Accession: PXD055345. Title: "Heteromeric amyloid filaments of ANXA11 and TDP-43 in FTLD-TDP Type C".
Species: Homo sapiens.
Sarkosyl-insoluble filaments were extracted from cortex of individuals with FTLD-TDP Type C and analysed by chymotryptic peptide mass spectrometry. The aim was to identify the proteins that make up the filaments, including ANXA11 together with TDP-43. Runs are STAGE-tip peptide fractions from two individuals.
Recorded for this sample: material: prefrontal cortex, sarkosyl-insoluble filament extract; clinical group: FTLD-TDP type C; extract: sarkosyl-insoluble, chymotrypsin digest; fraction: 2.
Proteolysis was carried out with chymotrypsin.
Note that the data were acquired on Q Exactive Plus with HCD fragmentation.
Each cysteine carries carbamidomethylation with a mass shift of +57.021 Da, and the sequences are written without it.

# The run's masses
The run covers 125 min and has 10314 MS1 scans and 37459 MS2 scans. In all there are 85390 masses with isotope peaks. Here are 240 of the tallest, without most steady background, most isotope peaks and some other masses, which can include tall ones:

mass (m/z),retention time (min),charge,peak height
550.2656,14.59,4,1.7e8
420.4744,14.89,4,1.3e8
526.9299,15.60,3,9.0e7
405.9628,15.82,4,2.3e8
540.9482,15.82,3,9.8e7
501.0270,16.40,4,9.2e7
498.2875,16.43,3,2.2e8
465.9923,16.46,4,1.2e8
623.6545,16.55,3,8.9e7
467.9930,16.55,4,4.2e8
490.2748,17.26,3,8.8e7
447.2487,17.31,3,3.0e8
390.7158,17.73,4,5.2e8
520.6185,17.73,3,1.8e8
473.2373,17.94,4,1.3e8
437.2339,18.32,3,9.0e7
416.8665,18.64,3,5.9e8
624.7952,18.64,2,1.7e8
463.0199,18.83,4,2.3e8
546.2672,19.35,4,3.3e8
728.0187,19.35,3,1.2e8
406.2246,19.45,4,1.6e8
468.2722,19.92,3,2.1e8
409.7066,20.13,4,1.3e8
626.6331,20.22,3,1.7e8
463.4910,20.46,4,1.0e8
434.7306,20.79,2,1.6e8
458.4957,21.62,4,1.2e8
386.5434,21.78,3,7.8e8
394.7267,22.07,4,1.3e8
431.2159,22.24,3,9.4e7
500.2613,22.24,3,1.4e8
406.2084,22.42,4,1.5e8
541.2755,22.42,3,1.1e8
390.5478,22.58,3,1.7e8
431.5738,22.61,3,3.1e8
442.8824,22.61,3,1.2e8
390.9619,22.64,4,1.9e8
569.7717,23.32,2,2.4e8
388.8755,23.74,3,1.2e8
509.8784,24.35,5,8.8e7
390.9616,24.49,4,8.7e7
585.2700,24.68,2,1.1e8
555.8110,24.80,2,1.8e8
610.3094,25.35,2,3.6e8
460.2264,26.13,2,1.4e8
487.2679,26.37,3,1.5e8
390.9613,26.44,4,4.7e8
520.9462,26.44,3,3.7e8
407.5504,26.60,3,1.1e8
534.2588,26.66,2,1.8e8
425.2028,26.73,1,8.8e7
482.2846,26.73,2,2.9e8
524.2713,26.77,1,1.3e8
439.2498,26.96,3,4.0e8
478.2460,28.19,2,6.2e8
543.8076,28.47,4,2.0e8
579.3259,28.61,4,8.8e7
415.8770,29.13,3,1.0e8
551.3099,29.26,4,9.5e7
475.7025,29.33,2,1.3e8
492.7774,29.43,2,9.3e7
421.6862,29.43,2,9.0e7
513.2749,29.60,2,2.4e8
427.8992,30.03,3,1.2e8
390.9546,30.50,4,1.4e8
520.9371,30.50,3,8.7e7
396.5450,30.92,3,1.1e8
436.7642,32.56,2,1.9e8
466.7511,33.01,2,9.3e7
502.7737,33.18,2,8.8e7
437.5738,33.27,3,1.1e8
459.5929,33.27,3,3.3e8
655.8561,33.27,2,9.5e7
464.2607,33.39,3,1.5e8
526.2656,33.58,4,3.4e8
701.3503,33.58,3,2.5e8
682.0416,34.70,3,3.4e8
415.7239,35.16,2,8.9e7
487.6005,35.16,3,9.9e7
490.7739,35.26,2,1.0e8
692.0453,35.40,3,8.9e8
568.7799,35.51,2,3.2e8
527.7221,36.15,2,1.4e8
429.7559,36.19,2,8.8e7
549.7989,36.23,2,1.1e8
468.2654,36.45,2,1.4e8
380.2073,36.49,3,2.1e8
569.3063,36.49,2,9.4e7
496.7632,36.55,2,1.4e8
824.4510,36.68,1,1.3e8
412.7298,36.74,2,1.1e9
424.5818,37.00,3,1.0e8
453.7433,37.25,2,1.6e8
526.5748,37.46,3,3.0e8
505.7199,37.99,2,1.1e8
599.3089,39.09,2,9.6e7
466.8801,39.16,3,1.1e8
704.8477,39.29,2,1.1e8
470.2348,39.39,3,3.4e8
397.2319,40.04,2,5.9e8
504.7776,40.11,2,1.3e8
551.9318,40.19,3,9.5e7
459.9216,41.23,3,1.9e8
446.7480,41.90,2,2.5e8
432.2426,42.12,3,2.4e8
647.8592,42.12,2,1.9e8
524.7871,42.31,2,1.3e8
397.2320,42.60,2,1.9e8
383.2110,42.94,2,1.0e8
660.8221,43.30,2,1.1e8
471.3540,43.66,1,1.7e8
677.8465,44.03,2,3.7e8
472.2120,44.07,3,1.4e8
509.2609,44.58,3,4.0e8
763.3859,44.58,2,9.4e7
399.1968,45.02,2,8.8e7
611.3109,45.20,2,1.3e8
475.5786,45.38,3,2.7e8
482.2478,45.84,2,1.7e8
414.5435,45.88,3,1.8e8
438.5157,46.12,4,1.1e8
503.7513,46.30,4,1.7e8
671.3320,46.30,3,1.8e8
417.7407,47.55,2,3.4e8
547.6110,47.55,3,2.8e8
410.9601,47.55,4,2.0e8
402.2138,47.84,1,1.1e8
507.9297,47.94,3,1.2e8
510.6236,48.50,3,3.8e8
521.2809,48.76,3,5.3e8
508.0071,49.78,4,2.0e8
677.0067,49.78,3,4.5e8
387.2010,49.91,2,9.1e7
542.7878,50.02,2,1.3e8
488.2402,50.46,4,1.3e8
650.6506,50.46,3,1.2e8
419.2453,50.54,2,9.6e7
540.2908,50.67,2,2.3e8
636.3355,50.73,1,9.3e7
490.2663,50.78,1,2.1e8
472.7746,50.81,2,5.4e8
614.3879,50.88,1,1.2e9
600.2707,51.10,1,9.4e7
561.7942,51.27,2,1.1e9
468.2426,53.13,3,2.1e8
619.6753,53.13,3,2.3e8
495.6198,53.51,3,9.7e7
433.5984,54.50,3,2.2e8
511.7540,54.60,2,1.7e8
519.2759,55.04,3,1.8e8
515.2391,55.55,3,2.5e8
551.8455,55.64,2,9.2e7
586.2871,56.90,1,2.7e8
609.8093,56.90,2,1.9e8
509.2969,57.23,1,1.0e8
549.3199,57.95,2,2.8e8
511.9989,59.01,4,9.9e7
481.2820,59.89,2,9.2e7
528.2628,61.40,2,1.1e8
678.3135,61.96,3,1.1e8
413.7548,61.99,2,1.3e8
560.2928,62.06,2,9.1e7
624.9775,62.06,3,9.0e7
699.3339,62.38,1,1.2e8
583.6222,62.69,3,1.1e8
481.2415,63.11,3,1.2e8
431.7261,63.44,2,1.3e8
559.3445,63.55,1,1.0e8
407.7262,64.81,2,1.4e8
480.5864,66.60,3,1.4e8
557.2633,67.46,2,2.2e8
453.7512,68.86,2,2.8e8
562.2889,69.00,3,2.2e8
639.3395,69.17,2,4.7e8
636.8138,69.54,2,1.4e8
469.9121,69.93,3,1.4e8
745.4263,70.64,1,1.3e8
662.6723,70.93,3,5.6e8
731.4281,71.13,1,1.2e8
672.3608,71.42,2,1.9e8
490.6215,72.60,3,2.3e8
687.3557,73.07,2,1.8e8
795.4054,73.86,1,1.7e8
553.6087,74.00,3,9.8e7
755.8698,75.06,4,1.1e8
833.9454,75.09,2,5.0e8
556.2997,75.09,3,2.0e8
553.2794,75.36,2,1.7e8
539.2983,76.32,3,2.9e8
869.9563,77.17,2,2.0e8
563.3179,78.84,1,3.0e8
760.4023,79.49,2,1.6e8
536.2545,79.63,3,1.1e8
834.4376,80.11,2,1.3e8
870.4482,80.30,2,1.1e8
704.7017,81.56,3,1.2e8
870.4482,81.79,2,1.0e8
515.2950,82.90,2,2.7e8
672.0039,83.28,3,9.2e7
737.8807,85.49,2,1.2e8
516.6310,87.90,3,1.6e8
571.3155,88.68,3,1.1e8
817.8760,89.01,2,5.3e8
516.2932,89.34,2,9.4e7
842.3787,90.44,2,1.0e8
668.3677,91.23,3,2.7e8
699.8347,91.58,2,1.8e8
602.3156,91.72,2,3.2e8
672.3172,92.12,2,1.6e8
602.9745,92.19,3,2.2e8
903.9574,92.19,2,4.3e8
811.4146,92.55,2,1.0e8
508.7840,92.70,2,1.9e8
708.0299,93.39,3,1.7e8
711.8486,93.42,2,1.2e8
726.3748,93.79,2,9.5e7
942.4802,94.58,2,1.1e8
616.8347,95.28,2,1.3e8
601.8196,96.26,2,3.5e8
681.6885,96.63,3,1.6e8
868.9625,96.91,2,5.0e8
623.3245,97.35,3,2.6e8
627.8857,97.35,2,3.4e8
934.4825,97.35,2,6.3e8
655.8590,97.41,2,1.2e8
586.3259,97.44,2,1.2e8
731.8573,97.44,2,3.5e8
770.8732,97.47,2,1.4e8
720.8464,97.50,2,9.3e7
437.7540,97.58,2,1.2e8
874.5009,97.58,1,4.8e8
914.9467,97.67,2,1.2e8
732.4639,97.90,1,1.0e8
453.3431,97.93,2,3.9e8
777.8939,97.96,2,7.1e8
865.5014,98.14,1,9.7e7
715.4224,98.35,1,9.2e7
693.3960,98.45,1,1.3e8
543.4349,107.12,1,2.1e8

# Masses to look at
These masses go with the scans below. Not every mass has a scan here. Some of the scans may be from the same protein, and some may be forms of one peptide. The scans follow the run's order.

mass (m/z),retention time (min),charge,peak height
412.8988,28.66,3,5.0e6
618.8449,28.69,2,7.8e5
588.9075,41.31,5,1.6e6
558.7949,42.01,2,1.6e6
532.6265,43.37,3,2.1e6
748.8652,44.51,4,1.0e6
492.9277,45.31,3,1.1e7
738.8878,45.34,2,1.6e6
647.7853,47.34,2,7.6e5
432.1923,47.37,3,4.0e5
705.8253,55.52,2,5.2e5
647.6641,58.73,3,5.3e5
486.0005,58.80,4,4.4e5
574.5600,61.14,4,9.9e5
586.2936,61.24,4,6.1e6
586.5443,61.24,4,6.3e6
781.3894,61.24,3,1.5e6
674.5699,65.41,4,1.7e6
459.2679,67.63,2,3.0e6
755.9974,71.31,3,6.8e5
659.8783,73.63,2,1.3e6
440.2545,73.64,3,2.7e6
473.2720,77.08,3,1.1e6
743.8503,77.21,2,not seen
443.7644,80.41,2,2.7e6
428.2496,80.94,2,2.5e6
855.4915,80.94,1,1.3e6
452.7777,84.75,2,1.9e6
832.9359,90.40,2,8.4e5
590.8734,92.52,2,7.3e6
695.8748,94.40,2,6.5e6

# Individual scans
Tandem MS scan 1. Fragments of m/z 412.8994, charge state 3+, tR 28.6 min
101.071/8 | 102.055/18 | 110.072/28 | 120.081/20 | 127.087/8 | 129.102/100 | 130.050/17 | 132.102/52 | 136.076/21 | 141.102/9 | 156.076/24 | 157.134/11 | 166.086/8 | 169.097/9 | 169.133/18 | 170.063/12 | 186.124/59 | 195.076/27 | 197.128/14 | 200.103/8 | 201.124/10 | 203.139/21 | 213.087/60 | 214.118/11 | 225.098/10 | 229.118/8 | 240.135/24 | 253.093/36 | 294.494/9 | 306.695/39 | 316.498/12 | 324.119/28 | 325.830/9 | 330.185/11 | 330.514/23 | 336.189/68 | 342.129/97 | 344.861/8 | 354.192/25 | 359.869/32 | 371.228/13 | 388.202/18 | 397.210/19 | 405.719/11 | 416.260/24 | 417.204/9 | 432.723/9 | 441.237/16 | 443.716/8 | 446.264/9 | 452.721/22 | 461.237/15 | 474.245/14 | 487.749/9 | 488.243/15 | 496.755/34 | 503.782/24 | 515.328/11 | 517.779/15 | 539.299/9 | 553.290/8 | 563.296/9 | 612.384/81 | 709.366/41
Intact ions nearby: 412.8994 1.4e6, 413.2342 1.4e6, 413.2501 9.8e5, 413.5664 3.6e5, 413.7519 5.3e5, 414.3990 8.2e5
Matched peaks: 132.102 is y1 +L, 203.139 is y2 +A, 253.093 is b2 +DH, 397.210 is b7 2+, 461.237 is b8 2+ +Q, 517.779 is b9 2+ +I, 553.290 is b10 2+ +A, 388.202 is b7-H2O 2+, 452.721 is b8-NH3 2+, 225.098 is a2, 101.071 is immonium Q, 110.072 is immonium H
Candidate: DHNRAKAQIAL 0.90

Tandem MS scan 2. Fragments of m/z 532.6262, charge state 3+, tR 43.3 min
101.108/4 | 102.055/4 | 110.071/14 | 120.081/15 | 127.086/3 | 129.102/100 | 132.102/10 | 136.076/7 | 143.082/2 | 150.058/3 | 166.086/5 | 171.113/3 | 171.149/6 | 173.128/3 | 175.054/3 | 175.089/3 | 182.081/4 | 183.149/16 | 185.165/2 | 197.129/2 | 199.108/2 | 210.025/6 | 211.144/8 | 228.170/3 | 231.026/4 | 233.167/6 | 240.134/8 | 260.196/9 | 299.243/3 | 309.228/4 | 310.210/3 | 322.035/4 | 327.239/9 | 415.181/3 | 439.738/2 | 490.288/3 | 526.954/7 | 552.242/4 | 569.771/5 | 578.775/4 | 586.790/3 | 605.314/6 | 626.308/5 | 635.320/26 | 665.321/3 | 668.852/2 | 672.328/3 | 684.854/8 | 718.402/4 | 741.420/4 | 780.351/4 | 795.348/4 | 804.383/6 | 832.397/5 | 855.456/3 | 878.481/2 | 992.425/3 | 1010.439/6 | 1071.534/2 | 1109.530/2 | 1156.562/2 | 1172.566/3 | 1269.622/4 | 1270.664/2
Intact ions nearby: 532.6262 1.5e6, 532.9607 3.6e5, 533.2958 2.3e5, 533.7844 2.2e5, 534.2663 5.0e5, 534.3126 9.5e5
Matched peaks: 132.102 is y1 +L, 260.196 is y2 +K, 490.288 is y4 +TE, 605.314 is y5 +D, 718.402 is y6 +I, 855.456 is y7 +H, 1071.534 is y9 +TD, 1172.566 is y10 +T, 586.790 is y10 2+, 1269.622 is y11 +P, 635.320 is y11 2+, 684.854 is y12 2+ +V, 228.170 is b2 +KV, 327.239 is b3 +V, 741.420 is b7, 878.481 is b8 +H, 439.738 is b8 2+, 668.852 is b12 2+, 626.308 is y11-H2O 2+, 211.144 is b2-NH3, 309.228 is b3-H2O, 310.210 is b3-NH3, 101.108 is a1, 299.243 is a3, 526.954 is precursor-NH3 3+, 415.181 is PTTD internal, 552.242 is PTTDH internal, 665.321 is PTTDHI internal, 102.055 is immonium E, 110.071 is immonium H
Candidate: KVVPTTDHIDTEKL 0.99

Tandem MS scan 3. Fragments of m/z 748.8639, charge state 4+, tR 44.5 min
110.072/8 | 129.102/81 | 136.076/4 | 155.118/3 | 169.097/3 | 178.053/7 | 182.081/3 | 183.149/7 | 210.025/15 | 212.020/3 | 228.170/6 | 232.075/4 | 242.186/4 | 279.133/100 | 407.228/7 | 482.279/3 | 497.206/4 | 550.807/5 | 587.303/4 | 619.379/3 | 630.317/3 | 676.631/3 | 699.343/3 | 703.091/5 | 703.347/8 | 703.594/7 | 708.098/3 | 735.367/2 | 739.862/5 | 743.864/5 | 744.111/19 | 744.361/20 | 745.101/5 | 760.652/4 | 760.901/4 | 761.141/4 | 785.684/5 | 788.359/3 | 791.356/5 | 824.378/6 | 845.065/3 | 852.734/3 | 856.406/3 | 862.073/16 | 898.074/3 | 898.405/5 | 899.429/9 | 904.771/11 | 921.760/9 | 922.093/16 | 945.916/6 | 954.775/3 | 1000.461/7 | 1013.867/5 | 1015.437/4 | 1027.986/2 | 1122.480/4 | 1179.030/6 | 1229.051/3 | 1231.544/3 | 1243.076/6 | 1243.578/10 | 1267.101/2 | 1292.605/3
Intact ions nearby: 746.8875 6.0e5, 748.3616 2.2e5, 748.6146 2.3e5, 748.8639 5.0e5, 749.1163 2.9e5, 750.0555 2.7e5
Matched peaks: 182.081 is y1 +Y, 279.133 is y2 +P, 407.228 is y3 +K, 619.379 is y5 +VI, 482.279 is y8 2+ +SKE, 550.807 is y9 2+ +H, 587.303 is y15 3+, 630.317 is y16 3+ +E, 898.074 is y22 3+, 921.760 is y23 3+ +A, 954.775 is y24 3+ +V, 228.170 is b2 +KV, 788.359 is b7, 1231.544 is b10 +WQE, 945.916 is b16 2+, 676.631 is b17 3+ +H, 791.356 is b20 3+ +SKE, 824.378 is b21 3+ +V, 1292.605 is b22 2+ +I, 862.073 is b22 3+, 904.771 is b23 3+ +K, 743.864 is precursor-H2O 4+, 744.111 is precursor-NH3 4+, 232.075 is AC internal, 242.186 is IK internal, 110.072 is immonium H, 136.076 is immonium Y, 744.361 is precursor-NH3 4+ iso1, 898.405 is y22 3+ iso1, 922.093 is y23 3+ iso1
Candidate: KVACAEEWQESRTEGEHSKEVIKPY with an M+2 precursor 0.99

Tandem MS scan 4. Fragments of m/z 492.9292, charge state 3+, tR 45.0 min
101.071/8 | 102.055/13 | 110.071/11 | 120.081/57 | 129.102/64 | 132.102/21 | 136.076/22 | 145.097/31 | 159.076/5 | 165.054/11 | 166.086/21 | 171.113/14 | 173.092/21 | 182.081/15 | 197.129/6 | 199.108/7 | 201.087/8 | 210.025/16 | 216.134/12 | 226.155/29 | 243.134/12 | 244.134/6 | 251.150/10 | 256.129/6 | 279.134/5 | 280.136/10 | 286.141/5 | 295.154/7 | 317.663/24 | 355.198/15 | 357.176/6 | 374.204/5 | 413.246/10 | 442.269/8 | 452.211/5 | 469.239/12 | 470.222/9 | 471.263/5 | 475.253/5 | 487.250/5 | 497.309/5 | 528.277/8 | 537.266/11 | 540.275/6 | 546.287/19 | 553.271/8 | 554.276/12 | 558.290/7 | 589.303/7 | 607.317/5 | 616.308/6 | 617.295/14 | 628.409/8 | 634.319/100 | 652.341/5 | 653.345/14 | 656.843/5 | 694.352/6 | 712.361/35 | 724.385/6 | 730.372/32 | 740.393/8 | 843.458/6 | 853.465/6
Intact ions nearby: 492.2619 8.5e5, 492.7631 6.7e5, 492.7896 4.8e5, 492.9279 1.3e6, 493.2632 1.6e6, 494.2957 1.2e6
Matched peaks: 166.086 is y1 +F, 537.266 is y4 +KEN, 634.319 is y5 +P, 317.663 is y5 2+, 374.204 is y6 2+ +I, 173.092 is b2 +TA, 475.253 is b5 +SKS, 546.287 is b6 +A, 730.372 is b8 +PS, 843.458 is b9 +I, 616.308 is y5-H2O, 617.295 is y5-NH3, 528.277 is b6-H2O, 712.361 is b8-H2O, 357.176 is b8-NH3 2+, 145.097 is a2, 487.250 is precursor-NH3 3+, 159.076 is AS internal, 216.134 is SK internal, 226.155 is PK internal, 256.129 is SAP internal, 355.198 is PKE internal, 469.239 is PKEN internal, 102.055 is immonium E, 120.081 is immonium F
Candidate: TASKSAPSIPKENF 0.99

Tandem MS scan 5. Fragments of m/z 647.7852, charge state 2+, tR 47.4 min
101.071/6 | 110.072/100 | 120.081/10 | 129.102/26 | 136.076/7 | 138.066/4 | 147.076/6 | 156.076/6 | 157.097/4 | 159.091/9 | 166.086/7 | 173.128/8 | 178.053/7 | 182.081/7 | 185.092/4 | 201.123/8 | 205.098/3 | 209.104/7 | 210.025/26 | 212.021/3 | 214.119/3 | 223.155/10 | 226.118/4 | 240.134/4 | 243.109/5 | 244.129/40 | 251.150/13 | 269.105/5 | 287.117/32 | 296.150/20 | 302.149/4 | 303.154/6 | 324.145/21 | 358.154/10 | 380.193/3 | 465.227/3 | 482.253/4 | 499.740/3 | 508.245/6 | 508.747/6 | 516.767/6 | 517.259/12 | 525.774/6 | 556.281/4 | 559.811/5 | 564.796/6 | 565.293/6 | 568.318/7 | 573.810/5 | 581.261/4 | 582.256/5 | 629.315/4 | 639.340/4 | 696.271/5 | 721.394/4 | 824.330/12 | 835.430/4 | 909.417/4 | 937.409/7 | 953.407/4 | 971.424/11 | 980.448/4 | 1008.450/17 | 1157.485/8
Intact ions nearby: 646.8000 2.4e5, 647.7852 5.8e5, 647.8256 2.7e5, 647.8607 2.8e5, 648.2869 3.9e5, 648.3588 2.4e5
Matched peaks: 287.117 is y2 +HM, 358.154 is y3 +A, 971.424 is y8, 324.145 is b2 +HW, 696.271 is b5 +EQD, 824.330 is b6 +Q, 937.409 is b7 +I, 1008.450 is b8 +A, 269.105 is y2-H2O, 953.407 is y8-H2O, 296.150 is a2, 909.417 is a7, 209.104 is AH internal, 101.071 is immonium Q, 110.072 is immonium H, 159.091 is immonium W
Candidate: HWEQDQIAHM 0.99

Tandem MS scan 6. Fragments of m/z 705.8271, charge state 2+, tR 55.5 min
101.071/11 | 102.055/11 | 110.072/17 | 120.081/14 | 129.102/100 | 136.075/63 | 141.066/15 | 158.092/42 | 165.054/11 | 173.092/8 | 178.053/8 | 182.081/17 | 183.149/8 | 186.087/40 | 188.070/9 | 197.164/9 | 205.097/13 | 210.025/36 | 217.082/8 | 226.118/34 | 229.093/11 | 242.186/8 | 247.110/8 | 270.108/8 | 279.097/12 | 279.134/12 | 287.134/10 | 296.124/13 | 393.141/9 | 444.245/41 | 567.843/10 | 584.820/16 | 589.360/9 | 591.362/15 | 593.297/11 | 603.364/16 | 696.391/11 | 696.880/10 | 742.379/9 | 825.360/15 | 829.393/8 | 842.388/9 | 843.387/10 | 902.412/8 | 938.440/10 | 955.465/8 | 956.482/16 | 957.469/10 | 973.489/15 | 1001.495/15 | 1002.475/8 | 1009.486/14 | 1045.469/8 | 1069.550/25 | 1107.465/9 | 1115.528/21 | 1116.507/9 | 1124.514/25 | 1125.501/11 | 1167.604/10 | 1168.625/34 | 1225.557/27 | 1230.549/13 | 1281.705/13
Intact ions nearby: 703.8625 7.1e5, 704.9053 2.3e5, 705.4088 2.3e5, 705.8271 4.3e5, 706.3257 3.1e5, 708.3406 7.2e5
Matched peaks: 182.081 is y1 +Y, 296.124 is y2 +N, 825.360 is y6, 938.440 is y7 +L, 1009.486 is y8 +A, 1124.514 is y9 +D, 1225.557 is y10 +T, 186.087 is b2 +NA, 287.134 is b3 +T, 742.379 is b7, 902.412 is b8 +C, 1001.495 is b9 +V, 1115.528 is b10 +N, 279.097 is y2-NH3, 393.141 is y3-NH3, 270.108 is b3-NH3, 158.092 is a2, 973.489 is a9, 136.075 is immonium Y
Candidate: NATDALRCVNNY 0.99

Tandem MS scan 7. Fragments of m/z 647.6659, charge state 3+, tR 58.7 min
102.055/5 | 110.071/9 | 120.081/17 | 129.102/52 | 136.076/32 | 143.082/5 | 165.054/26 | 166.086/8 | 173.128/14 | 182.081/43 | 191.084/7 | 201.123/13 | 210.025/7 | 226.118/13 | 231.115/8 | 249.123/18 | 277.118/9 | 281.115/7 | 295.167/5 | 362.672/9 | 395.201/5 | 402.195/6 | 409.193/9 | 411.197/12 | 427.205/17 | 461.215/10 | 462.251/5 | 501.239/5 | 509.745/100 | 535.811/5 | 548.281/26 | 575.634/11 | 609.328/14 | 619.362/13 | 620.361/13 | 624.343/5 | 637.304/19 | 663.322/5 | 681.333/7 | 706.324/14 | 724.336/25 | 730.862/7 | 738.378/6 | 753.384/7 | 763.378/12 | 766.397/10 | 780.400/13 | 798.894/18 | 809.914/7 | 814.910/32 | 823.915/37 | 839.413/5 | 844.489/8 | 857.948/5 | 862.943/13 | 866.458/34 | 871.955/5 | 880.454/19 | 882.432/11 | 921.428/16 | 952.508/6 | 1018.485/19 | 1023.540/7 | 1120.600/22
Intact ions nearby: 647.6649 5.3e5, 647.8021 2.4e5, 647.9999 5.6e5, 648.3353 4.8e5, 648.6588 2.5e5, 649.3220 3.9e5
Matched peaks: 182.081 is y1 +Y, 295.167 is y2 +I, 952.508 is y8, 1023.540 is y9 +A, 1120.600 is y10 +P, 609.328 is y11 2+ +P, 409.193 is b3 +RHD, 637.304 is b5 +ID, 724.336 is b6 +S, 362.672 is b6 2+, 411.197 is b7 2+ +P, 681.333 is b12 2+, 730.862 is b13 2+ +V, 780.400 is b14 2+ +V, 823.915 is b15 2+ +S, 880.454 is b16 2+ +I, 706.324 is b6-H2O, 402.195 is b7-H2O 2+, 814.910 is b15-H2O 2+, 102.055 is immonium E, 110.071 is immonium H, 136.076 is immonium Y
Candidate: RHDIDSPPASERVVSIY 0.99

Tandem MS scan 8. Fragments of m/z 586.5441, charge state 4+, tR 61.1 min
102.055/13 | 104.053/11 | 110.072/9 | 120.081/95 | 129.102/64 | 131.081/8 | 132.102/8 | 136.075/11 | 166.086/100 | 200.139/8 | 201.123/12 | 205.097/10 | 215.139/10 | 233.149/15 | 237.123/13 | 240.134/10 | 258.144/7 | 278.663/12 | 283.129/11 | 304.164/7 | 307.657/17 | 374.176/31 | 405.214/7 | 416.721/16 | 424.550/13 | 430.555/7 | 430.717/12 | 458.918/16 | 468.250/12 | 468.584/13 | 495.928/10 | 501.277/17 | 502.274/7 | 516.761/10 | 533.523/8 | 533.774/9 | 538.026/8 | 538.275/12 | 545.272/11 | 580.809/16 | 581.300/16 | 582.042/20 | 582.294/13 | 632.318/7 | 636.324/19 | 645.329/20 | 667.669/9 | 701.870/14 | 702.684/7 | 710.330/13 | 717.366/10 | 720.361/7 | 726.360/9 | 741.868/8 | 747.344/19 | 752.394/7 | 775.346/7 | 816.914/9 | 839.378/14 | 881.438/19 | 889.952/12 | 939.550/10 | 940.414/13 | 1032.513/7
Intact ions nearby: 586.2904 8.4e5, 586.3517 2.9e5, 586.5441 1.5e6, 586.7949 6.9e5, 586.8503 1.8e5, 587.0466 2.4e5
Matched peaks: 166.086 is y1 +F, 237.123 is y2 +A, 710.330 is y6, 839.378 is y7 +E, 741.868 is y13 2+, 501.277 is b4, 632.318 is b5 +M, 747.344 is b6 +D, 374.176 is b6 2+, 430.717 is b7 2+ +L, 1032.513 is b9 +TA, 516.761 is b9 2+, 580.809 is b10 2+ +K, 645.329 is b11 2+ +E, 430.555 is b11 3+, 701.870 is b12 2+ +L, 468.250 is b12 3+, 752.394 is b13 2+ +T, 816.914 is b14 2+ +E, 881.438 is b15 2+ +E, 702.684 is b18 3+ +KES, 726.360 is b19 3+ +A, 307.657 is b5-H2O 2+, 636.324 is b11-H2O 2+, 582.042 is precursor-NH3 4+, 200.139 is AK internal, 215.139 is LT internal, 240.134 is EK-H2O internal, 258.144 is EK internal, 102.055 is immonium E, 104.053 is immonium M, 120.081 is immonium F, 468.584 is b12 3+ iso1, 582.294 is precursor-NH3 4+ iso1
Candidate: SREKMDLTAKELTEEKESAF with an M+1 precursor 0.99

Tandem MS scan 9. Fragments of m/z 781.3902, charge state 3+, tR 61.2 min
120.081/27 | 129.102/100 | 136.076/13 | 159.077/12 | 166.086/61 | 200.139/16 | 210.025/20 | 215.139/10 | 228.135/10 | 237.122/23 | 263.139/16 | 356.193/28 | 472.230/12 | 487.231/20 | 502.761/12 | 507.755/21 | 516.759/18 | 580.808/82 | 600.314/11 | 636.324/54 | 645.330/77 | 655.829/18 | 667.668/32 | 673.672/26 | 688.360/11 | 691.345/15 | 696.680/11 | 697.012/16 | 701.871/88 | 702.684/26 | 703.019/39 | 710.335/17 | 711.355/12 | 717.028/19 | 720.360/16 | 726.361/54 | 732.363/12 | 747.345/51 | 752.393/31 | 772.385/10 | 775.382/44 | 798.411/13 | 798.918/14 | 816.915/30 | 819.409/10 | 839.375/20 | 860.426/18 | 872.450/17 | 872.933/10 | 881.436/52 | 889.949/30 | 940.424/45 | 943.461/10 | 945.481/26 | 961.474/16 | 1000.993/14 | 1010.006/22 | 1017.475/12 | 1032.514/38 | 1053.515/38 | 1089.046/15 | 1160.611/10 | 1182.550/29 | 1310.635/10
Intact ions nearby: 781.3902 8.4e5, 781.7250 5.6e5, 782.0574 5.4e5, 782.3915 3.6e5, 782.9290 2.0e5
Matched peaks: 166.086 is y1 +F, 237.122 is y2 +A, 710.335 is y6, 839.375 is y7 +E, 940.424 is y8 +T, 1053.515 is y9 +L, 1182.550 is y10 +E, 1310.635 is y11 +K, 655.829 is y11 2+, 691.345 is y12 2+ +A, 798.411 is y14 2+ +LT, 747.345 is b6, 860.426 is b7 +L, 961.474 is b8 +T, 1032.514 is b9 +A, 516.759 is b9 2+, 1160.611 is b10 +K, 580.808 is b10 2+, 645.330 is b11 2+ +E, 701.871 is b12 2+ +L, 752.393 is b13 2+ +T, 816.915 is b14 2+ +E, 881.436 is b15 2+ +E, 945.481 is b16 2+ +K, 1010.006 is b17 2+ +E, 1089.046 is b19 2+ +SA, 943.461 is b8-H2O, 507.755 is b9-H2O 2+, 636.324 is b11-H2O 2+, 1000.993 is b17-H2O 2+, 775.382 is precursor-H2O 3+, 159.077 is SA internal, 200.139 is AK internal, 215.139 is LT internal, 120.081 is immonium F, 798.918 is y14 2+ iso1
Candidate: SREKMDLTAKELTEEKESAF 0.99

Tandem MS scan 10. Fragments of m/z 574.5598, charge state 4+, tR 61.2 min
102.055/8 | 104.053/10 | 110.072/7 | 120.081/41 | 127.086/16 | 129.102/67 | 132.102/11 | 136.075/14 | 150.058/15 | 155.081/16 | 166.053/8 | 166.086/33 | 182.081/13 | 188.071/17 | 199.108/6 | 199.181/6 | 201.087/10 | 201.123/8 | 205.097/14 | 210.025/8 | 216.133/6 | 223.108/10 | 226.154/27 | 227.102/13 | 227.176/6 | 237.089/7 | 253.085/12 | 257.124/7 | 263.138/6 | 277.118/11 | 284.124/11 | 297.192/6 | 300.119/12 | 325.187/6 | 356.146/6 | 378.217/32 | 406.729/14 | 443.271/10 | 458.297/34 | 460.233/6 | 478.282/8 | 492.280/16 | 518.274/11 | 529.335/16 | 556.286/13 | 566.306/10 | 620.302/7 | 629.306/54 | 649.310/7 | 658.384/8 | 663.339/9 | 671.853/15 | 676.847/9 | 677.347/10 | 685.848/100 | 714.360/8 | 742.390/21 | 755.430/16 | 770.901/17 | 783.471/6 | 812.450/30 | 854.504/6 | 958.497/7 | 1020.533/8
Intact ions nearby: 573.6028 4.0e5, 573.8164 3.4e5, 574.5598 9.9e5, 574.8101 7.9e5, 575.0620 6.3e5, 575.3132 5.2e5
Matched peaks: 132.102 is y1 +L, 458.297 is y4 +PKT, 529.335 is y5 +A, 755.430 is y7 +PE, 378.217 is y7 2+, 812.450 is y8 +G, 406.729 is y8 2+, 958.497 is b8, 629.306 is b11 2+ +PSD, 685.848 is b12 2+ +L, 742.390 is b13 2+ +I, 770.901 is b14 2+ +G, 227.102 is b2-NH3, 620.302 is b11-H2O 2+, 676.847 is b12-H2O 2+, 216.133 is a2, 127.086 is GP-CO internal, 155.081 is GP internal, 199.181 is LI-CO internal, 201.087 is AE internal, 226.154 is PK internal, 227.176 is LI internal, 284.124 is GPE internal, 297.192 is APK internal, 300.119 is PSD internal, 356.146 is EEP internal, 102.055 is immonium E, 677.347 is b12-H2O 2+ iso1
Candidate: KDRTKAEEPSDLIGPEAPKTL 0.90

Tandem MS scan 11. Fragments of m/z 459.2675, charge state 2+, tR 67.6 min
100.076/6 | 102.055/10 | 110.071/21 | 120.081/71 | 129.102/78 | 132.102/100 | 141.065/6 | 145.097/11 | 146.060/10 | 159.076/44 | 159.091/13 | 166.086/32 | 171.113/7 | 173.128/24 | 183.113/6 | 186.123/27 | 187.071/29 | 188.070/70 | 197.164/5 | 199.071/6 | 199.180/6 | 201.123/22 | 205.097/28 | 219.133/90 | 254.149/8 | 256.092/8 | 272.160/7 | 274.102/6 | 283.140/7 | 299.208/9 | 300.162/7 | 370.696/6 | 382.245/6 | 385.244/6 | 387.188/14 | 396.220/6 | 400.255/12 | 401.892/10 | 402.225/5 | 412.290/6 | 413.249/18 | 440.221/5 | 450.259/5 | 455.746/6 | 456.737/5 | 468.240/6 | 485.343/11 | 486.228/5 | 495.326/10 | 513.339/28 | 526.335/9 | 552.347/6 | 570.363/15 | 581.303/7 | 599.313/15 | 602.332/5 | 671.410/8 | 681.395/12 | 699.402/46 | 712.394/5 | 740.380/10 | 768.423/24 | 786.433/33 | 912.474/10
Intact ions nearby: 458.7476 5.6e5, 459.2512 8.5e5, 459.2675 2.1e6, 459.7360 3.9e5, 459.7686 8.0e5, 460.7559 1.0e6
Matched peaks: 132.102 is y1 +L, 219.133 is y2 +S, 186.123 is b2 +KG, 400.255 is b4 +TL, 513.339 is b5 +L, 570.363 is b6 +G, 699.402 is b7 +E, 786.433 is b8 +S, 201.123 is y2-H2O, 387.188 is y4-H2O, 382.245 is b4-H2O, 495.326 is b5-H2O, 552.347 is b6-H2O, 681.395 is b7-H2O, 768.423 is b8-H2O, 485.343 is a5, 671.410 is a7, 450.259 is precursor-H2O 2+, 254.149 is GTL-H2O internal, 256.092 is GES-H2O internal, 272.160 is GTL internal, 274.102 is GES internal, 385.244 is GTLL internal, 102.055 is immonium E
Candidate: KGTLLGESL 0.98

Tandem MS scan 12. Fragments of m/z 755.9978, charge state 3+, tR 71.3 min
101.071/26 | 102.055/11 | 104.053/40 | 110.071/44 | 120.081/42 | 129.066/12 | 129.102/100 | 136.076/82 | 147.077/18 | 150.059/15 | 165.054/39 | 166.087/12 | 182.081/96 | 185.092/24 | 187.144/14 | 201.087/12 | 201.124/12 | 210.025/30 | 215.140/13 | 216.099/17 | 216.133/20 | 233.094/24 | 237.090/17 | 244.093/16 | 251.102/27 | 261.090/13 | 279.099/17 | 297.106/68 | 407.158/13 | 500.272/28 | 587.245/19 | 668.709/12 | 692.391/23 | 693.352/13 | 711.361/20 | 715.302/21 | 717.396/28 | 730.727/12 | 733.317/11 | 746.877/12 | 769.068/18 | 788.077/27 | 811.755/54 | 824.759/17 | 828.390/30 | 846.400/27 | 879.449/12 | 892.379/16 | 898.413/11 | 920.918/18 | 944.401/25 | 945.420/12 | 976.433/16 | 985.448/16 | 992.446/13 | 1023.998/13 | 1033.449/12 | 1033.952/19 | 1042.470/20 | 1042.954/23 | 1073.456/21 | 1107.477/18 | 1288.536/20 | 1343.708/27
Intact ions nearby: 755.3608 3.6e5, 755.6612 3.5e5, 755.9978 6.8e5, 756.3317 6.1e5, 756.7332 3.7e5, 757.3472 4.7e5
Matched peaks: 182.081 is y1 +Y, 297.106 is y2 +D, 944.401 is y7, 1073.456 is y8 +E, 1288.536 is y10 +SQ, 261.090 is b2 +EM, 733.317 is b6, 846.400 is b7 +L, 920.918 is b15 2+, 1042.470 is b17 2+ +QD, 279.099 is y2-H2O, 407.158 is y3-H2O, 587.245 is b5-H2O, 715.302 is b6-H2O, 828.390 is b7-H2O, 976.433 is b16-NH3 2+, 1033.449 is b17-H2O 2+, 1033.952 is b17-NH3 2+, 102.055 is a1, 233.094 is a2, 216.099 is SQ internal, 216.133 is SK internal, 244.093 is QD internal, 101.071 is immonium Q, 104.053 is immonium M, 120.081 is immonium F, 136.076 is immonium Y
Candidate: EMSKEQLMSQEERSFQDY with an M+1 precursor 0.99

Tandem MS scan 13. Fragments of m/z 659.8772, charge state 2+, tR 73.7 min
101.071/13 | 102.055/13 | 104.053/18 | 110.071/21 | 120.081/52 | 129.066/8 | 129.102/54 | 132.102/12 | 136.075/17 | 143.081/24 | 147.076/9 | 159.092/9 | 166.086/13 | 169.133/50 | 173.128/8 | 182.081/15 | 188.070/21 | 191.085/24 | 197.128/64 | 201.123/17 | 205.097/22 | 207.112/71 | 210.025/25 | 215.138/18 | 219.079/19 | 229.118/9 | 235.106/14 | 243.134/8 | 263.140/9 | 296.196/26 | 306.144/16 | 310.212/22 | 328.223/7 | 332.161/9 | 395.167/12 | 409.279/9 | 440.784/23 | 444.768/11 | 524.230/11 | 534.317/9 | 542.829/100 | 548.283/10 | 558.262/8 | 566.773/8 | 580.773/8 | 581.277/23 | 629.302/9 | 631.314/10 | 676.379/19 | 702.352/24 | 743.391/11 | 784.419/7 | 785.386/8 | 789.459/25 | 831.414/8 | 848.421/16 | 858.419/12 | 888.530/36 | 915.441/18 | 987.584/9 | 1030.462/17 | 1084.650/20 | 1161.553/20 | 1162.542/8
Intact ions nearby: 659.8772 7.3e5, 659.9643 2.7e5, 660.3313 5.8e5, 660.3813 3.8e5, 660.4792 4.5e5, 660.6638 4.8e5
Matched peaks: 205.097 is y1 +W, 306.144 is y2 +T, 548.283 is y4 +NK, 676.379 is y5 +K, 789.459 is y6 +I, 888.530 is y7 +V, 444.768 is y7 2+, 1084.650 is y9 +PV, 542.829 is y9 2+, 235.106 is b2 +SF, 332.161 is b3 +P, 534.317 is y9-NH3 2+, 207.112 is a2, 296.196 is PVV internal, 409.279 is PVVI internal, 120.081 is immonium F, 159.092 is immonium W
Candidate: SFPVVIKNKTW 0.99

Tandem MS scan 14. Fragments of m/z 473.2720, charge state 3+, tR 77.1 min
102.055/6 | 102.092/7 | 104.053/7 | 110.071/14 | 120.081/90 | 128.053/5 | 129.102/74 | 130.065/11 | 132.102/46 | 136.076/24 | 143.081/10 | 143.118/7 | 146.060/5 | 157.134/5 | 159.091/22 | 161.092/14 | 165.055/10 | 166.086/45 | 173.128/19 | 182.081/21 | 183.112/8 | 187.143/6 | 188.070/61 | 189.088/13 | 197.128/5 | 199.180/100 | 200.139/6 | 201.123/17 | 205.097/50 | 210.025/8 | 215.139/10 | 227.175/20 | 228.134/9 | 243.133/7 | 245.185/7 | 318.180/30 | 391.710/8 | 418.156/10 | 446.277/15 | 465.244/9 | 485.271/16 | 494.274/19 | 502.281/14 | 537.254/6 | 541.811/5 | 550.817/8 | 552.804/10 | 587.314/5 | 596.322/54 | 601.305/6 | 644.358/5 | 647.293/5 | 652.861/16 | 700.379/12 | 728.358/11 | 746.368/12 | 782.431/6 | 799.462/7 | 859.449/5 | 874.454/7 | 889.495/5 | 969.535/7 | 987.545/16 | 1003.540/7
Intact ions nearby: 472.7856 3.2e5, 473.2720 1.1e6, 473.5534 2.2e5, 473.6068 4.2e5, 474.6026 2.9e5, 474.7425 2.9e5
Matched peaks: 205.097 is y1 +W, 318.180 is y2 +L, 446.277 is y3 +K, 502.281 is y8 2+, 552.804 is y9 2+ +T, 596.322 is y10 2+ +S, 652.861 is y11 2+ +L, 227.175 is b2 +LL, 550.817 is b10 2+, 587.314 is y10-H2O 2+, 541.811 is b10-H2O 2+, 199.180 is a2, 418.156 is STND internal, 159.091 is immonium W
Candidate: LLSTNDKTVKLW 0.99

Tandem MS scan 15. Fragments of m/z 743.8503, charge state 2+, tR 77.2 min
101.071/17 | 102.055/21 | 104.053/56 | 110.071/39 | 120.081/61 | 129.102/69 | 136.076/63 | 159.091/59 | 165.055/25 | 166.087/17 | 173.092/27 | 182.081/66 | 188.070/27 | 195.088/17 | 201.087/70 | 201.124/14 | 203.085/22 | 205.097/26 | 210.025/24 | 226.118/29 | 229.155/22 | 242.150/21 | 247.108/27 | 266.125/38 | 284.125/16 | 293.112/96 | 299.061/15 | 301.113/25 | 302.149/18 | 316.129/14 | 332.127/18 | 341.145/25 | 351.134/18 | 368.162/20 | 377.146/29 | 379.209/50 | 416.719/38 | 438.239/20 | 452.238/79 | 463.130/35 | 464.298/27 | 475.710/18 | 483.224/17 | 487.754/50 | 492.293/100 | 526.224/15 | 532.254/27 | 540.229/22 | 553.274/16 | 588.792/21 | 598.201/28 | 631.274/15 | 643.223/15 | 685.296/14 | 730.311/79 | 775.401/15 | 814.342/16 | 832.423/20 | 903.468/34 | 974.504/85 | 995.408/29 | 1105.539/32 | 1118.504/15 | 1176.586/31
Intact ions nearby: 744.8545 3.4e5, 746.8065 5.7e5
Matched peaks: 182.081 is y1 +Y, 995.408 is y10, 195.088 is b2 +GH, 266.125 is b3 +A, 379.209 is b4 +L, 492.293 is b5 +L, 832.423 is b9, 416.719 is b9 2+, 903.468 is b10 +A, 452.238 is b10 2+, 974.504 is b11 +A, 487.754 is b11 2+, 1105.539 is b12 +M, 553.274 is b12 2+, 1176.586 is b13 +A, 588.792 is b13 2+, 293.112 is y2-H2O, 464.298 is a5, 173.092 is AE-CO internal, 201.087 is AE internal, 203.085 is AM internal, 284.125 is PGE internal, 332.127 is MAE internal, 341.145 is PGEG internal, 102.055 is immonium E, 104.053 is immonium M, 110.071 is immonium H, 136.076 is immonium Y
Candidate: GHALLPGEGAAMAEY 0.99

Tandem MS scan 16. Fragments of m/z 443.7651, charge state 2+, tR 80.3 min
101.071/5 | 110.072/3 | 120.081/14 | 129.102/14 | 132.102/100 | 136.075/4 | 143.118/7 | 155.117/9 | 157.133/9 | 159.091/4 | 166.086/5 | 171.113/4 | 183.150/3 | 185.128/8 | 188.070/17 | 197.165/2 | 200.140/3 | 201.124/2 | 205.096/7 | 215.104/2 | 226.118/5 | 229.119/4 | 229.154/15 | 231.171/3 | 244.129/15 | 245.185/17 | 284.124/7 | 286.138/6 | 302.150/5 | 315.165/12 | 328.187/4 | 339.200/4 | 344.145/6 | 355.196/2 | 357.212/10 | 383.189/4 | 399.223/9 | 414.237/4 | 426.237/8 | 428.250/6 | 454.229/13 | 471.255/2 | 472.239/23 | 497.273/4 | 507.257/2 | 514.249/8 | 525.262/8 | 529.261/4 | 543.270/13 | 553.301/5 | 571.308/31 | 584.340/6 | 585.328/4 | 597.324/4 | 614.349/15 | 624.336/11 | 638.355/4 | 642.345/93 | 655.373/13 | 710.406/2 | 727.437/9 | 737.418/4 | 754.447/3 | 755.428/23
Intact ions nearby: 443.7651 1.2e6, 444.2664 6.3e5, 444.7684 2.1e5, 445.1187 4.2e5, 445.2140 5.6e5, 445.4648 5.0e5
Matched peaks: 132.102 is y1 +L, 245.185 is y2 +I, 244.129 is b2 +KD, 357.212 is b3 +L, 472.239 is b4 +D, 571.308 is b5 +V, 642.345 is b6 +A, 755.428 is b7 +I, 226.118 is b2-H2O, 339.200 is b3-H2O, 454.229 is b4-H2O, 553.301 is b5-H2O, 624.336 is b6-H2O, 737.418 is b7-H2O, 614.349 is a6, 727.437 is a7, 143.118 is VA-CO internal, 157.133 is AI-CO internal, 171.113 is VA internal, 185.128 is AI internal, 201.124 is DL-CO internal, 215.104 is DV internal, 229.119 is DL internal, 286.138 is DVA internal, 328.187 is LDV internal, 344.145 is DLD internal, 399.223 is LDVA internal
Candidate: KDLDVAIL 0.95

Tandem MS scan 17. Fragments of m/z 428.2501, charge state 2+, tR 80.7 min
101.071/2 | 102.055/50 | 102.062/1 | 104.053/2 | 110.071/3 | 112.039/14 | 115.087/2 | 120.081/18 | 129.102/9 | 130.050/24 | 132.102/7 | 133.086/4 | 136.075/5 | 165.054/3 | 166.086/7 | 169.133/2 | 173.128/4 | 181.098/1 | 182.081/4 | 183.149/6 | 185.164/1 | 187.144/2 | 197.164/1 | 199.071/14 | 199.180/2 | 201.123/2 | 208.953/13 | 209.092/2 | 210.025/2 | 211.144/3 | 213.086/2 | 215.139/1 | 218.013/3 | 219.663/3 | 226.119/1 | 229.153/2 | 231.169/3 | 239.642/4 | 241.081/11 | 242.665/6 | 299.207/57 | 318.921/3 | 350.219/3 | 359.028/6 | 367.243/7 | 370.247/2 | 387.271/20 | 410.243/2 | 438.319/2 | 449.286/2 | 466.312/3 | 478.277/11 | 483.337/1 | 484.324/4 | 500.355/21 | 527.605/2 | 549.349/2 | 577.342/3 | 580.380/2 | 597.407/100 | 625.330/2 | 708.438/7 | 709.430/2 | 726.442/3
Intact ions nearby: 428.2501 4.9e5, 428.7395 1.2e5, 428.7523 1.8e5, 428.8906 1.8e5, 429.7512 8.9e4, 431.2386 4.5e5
Matched peaks: 132.102 is y1 +L, 231.169 is y2 +V, 387.271 is y3 +R, 500.355 is y4 +I, 597.407 is y5 +P, 299.207 is y5 2+, 130.050 is b1 +[+42.0106]-S, 625.330 is b5, 370.247 is y3-NH3, 580.380 is y5-NH3, 708.438 is y6-H2O, 709.430 is y6-NH3, 241.081 is b2-H2O, 102.055 is a1, 183.149 is PI-CO internal, 211.144 is PI internal, 367.243 is PIR internal, 466.312 is PIRV internal
Candidate: [+42.0106]-SEPIRVL 0.98

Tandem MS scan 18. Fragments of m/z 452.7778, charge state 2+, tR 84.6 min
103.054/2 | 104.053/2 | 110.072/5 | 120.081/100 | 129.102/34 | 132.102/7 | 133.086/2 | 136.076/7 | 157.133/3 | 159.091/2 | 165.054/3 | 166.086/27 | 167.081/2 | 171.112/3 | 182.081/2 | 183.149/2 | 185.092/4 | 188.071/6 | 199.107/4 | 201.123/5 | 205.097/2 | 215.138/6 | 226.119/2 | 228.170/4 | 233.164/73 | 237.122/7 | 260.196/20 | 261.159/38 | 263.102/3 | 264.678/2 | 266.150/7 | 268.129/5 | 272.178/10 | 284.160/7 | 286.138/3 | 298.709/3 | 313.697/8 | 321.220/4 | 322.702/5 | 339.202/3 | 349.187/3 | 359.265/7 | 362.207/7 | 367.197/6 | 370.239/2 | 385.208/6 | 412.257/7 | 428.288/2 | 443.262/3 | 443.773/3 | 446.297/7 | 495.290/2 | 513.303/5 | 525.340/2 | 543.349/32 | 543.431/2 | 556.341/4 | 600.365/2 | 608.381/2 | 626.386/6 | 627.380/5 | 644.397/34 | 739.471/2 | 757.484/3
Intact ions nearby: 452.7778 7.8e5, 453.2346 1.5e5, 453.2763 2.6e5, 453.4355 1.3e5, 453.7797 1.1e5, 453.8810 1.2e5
Matched peaks: 132.102 is y1 +L, 260.196 is y2 +K, 359.265 is y3 +V, 446.297 is y4 +S, 543.349 is y5 +P, 272.178 is y5 2+, 644.397 is y6 +T, 322.702 is y6 2+, 757.484 is y7 +L, 261.159 is b2 +FL, 362.207 is b3 +T, 428.288 is y4-H2O, 215.138 is y4-NH3 2+, 525.340 is y5-H2O, 626.386 is y6-H2O, 313.697 is y6-H2O 2+, 739.471 is y7-H2O, 370.239 is y7-H2O 2+, 233.164 is a2, 443.773 is precursor-H2O 2+, 167.081 is PS-H2O internal, 171.112 is TP-CO internal, 185.092 is PS internal, 199.107 is TP internal, 228.170 is VK internal, 266.150 is PSV-H2O internal, 268.129 is TPS-H2O internal, 284.160 is PSV internal, 286.138 is TPS internal, 385.208 is TPSV internal, 412.257 is PSVK internal, 120.081 is immonium F
Candidate: FLTPSVKL 0.99

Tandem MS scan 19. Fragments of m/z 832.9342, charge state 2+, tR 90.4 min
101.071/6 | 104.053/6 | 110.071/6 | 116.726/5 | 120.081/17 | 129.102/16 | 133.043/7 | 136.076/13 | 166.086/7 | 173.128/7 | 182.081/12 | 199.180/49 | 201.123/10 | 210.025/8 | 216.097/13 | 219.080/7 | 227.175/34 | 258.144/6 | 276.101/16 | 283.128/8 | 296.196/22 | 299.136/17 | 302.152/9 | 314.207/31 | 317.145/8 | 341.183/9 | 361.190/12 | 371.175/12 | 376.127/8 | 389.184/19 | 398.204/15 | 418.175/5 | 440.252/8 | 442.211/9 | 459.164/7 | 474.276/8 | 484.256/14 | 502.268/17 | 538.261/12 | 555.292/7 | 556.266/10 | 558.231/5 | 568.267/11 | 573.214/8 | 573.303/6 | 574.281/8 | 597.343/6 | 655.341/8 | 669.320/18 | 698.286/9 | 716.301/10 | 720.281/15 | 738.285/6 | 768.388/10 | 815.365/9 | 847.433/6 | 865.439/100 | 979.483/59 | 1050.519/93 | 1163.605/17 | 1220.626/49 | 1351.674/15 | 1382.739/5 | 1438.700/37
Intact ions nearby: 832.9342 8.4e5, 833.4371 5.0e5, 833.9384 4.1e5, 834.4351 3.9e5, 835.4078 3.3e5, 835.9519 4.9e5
Matched peaks: 182.081 is y1 +Y, 283.128 is y2 +T, 568.267 is y4 +RE, 669.320 is y5 +T, 768.388 is y6 +V, 865.439 is y7 +P, 979.483 is y8 +N, 1050.519 is y9 +A, 1163.605 is y10 +I, 1220.626 is y11 +G, 1351.674 is y12 +M, 1438.700 is y13 +S, 227.175 is b2 +LL, 314.207 is b3 +S, 502.268 is b5 +MG, 1382.739 is b13, 847.433 is y7-H2O, 573.303 is y10-H2O 2+, 296.196 is b3-H2O, 484.256 is b5-H2O, 597.343 is b6-H2O, 199.180 is a2, 474.276 is a5, 173.128 is LS-CO internal, 201.123 is LS internal, 219.080 is SM internal, 276.101 is SMG internal, 302.152 is MGI internal, 389.184 is LSMG internal, 104.053 is immonium M, 136.076 is immonium Y
Candidate: LLSMGIANPVTRETY 0.99

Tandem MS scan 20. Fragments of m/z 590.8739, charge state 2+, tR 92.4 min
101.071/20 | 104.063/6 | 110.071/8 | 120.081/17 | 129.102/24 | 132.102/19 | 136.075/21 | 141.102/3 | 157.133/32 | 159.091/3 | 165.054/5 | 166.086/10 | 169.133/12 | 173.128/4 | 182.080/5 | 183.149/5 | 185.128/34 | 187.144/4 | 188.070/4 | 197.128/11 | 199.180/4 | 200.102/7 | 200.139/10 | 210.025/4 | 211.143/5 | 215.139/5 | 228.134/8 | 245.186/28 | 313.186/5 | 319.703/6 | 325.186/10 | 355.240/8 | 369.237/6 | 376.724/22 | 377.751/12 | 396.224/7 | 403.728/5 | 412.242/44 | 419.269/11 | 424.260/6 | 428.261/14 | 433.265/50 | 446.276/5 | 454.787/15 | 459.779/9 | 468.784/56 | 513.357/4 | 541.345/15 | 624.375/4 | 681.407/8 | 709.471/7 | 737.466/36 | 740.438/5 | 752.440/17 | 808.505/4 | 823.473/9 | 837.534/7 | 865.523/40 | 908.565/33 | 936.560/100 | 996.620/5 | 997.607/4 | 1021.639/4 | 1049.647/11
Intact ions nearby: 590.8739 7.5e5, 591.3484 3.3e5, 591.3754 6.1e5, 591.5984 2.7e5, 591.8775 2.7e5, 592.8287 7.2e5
Matched peaks: 132.102 is y1 +L, 245.186 is y2 +L, 996.620 is y9, 185.128 is b2 +LA, 428.261 is b4 +SR, 541.345 is b5 +I, 319.703 is b6 2+ +P, 737.466 is b7 +V, 369.237 is b7 2+, 865.523 is b8 +Q, 433.265 is b8 2+, 936.560 is b9 +A, 468.784 is b9 2+, 1049.647 is b10 +L, 424.260 is b8-H2O 2+, 459.779 is b9-H2O 2+, 157.133 is a2, 709.471 is a7, 837.534 is a8, 908.565 is a9, 169.133 is PV-CO internal, 183.149 is IP-CO internal, 197.128 is PV internal, 200.102 is QA internal, 200.139 is VQ-CO internal, 211.143 is IP internal, 228.134 is VQ internal, 313.186 is QAL internal, 325.186 is PVQ internal, 396.224 is PVQA internal, 101.071 is immonium Q
Candidate: LASRIPVQALL 0.99

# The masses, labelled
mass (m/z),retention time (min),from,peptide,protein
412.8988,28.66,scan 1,DHNRAKAQIAL,MDH1
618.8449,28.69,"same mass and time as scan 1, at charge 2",DHNRAKAQIAL,MDH1
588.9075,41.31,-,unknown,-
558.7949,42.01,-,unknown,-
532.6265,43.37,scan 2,KVVPTTDHIDTEKL,TIPRL
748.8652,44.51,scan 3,KVACAEEWQESRTEGEHSKEVIKPY with an M+2 precursor,TIPRL
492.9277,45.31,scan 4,TASKSAPSIPKENF,MDH1
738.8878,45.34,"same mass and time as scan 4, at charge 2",TASKSAPSIPKENF,MDH1
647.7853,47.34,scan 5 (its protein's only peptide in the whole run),HWEQDQIAHM,ABCF2 (rests on one peptide)
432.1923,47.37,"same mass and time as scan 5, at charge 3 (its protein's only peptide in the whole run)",HWEQDQIAHM,ABCF2 (rests on one peptide)
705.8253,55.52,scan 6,NATDALRCVNNY,TIPRL
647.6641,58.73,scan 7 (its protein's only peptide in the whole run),RHDIDSPPASERVVSIY,FRRS1L (rests on one peptide)
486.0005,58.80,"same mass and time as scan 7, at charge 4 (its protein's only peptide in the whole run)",RHDIDSPPASERVVSIY,FRRS1L (rests on one peptide)
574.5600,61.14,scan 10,KDRTKAEEPSDLIGPEAPKTL,NKAP
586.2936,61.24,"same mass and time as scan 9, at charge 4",SREKMDLTAKELTEEKESAF,MDH1
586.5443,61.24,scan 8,SREKMDLTAKELTEEKESAF with an M+1 precursor,MDH1
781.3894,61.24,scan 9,SREKMDLTAKELTEEKESAF,MDH1
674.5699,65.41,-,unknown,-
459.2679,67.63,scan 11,KGTLLGESL,TIPRL
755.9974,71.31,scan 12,EMSKEQLMSQEERSFQDY with an M+1 precursor,GNL1
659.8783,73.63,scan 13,SFPVVIKNKTW,MDH1
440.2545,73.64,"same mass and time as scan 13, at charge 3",SFPVVIKNKTW,MDH1
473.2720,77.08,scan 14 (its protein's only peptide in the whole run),LLSTNDKTVKLW,PPP2R2B (rests on one peptide)
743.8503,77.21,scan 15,GHALLPGEGAAMAEY,NKAP (or a close relative)
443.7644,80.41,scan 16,KDLDVAIL,MDH1
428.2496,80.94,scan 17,[+42.0106]-SEPIRVL,MDH1
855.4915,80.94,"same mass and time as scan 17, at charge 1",[+42.0106]-SEPIRVL,MDH1
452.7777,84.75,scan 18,FLTPSVKL,GNL1
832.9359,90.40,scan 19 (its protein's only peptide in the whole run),LLSMGIANPVTRETY,VPS36 (rests on one peptide)
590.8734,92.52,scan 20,LASRIPVQALL,GNL1
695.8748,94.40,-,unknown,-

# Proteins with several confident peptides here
- Scans 1, 4, 8, 9, 13, 16 and 17: 6 peptides of Malate dehydrogenase, cytoplasmic (MDH1, P40925). These scans cover residues 2-8, 79-86, 139-152, 159-169, 287-297 and 309-328 of its 334 residues.
- Scans 2, 3, 6 and 11: 4 peptides of TIP41-like protein (TIPRL, O75663). These scans cover residues 68-79, 84-108, 117-125 and 128-141 of its 272 residues.
- Scans 10 and 15: 2 peptides of NF-kappa-B-activating protein (NKAP, Q8N5F7). These scans cover residues 279-299 and 310-324 of its 415 residues. 1 of the peptides could also come from a close relative.
- Scans 12, 18 and 20: 3 peptides of Guanine nucleotide-binding protein-like 1 (GNL1, P36915). These scans cover residues 138-155, 402-409 and 447-457 of its 607 residues.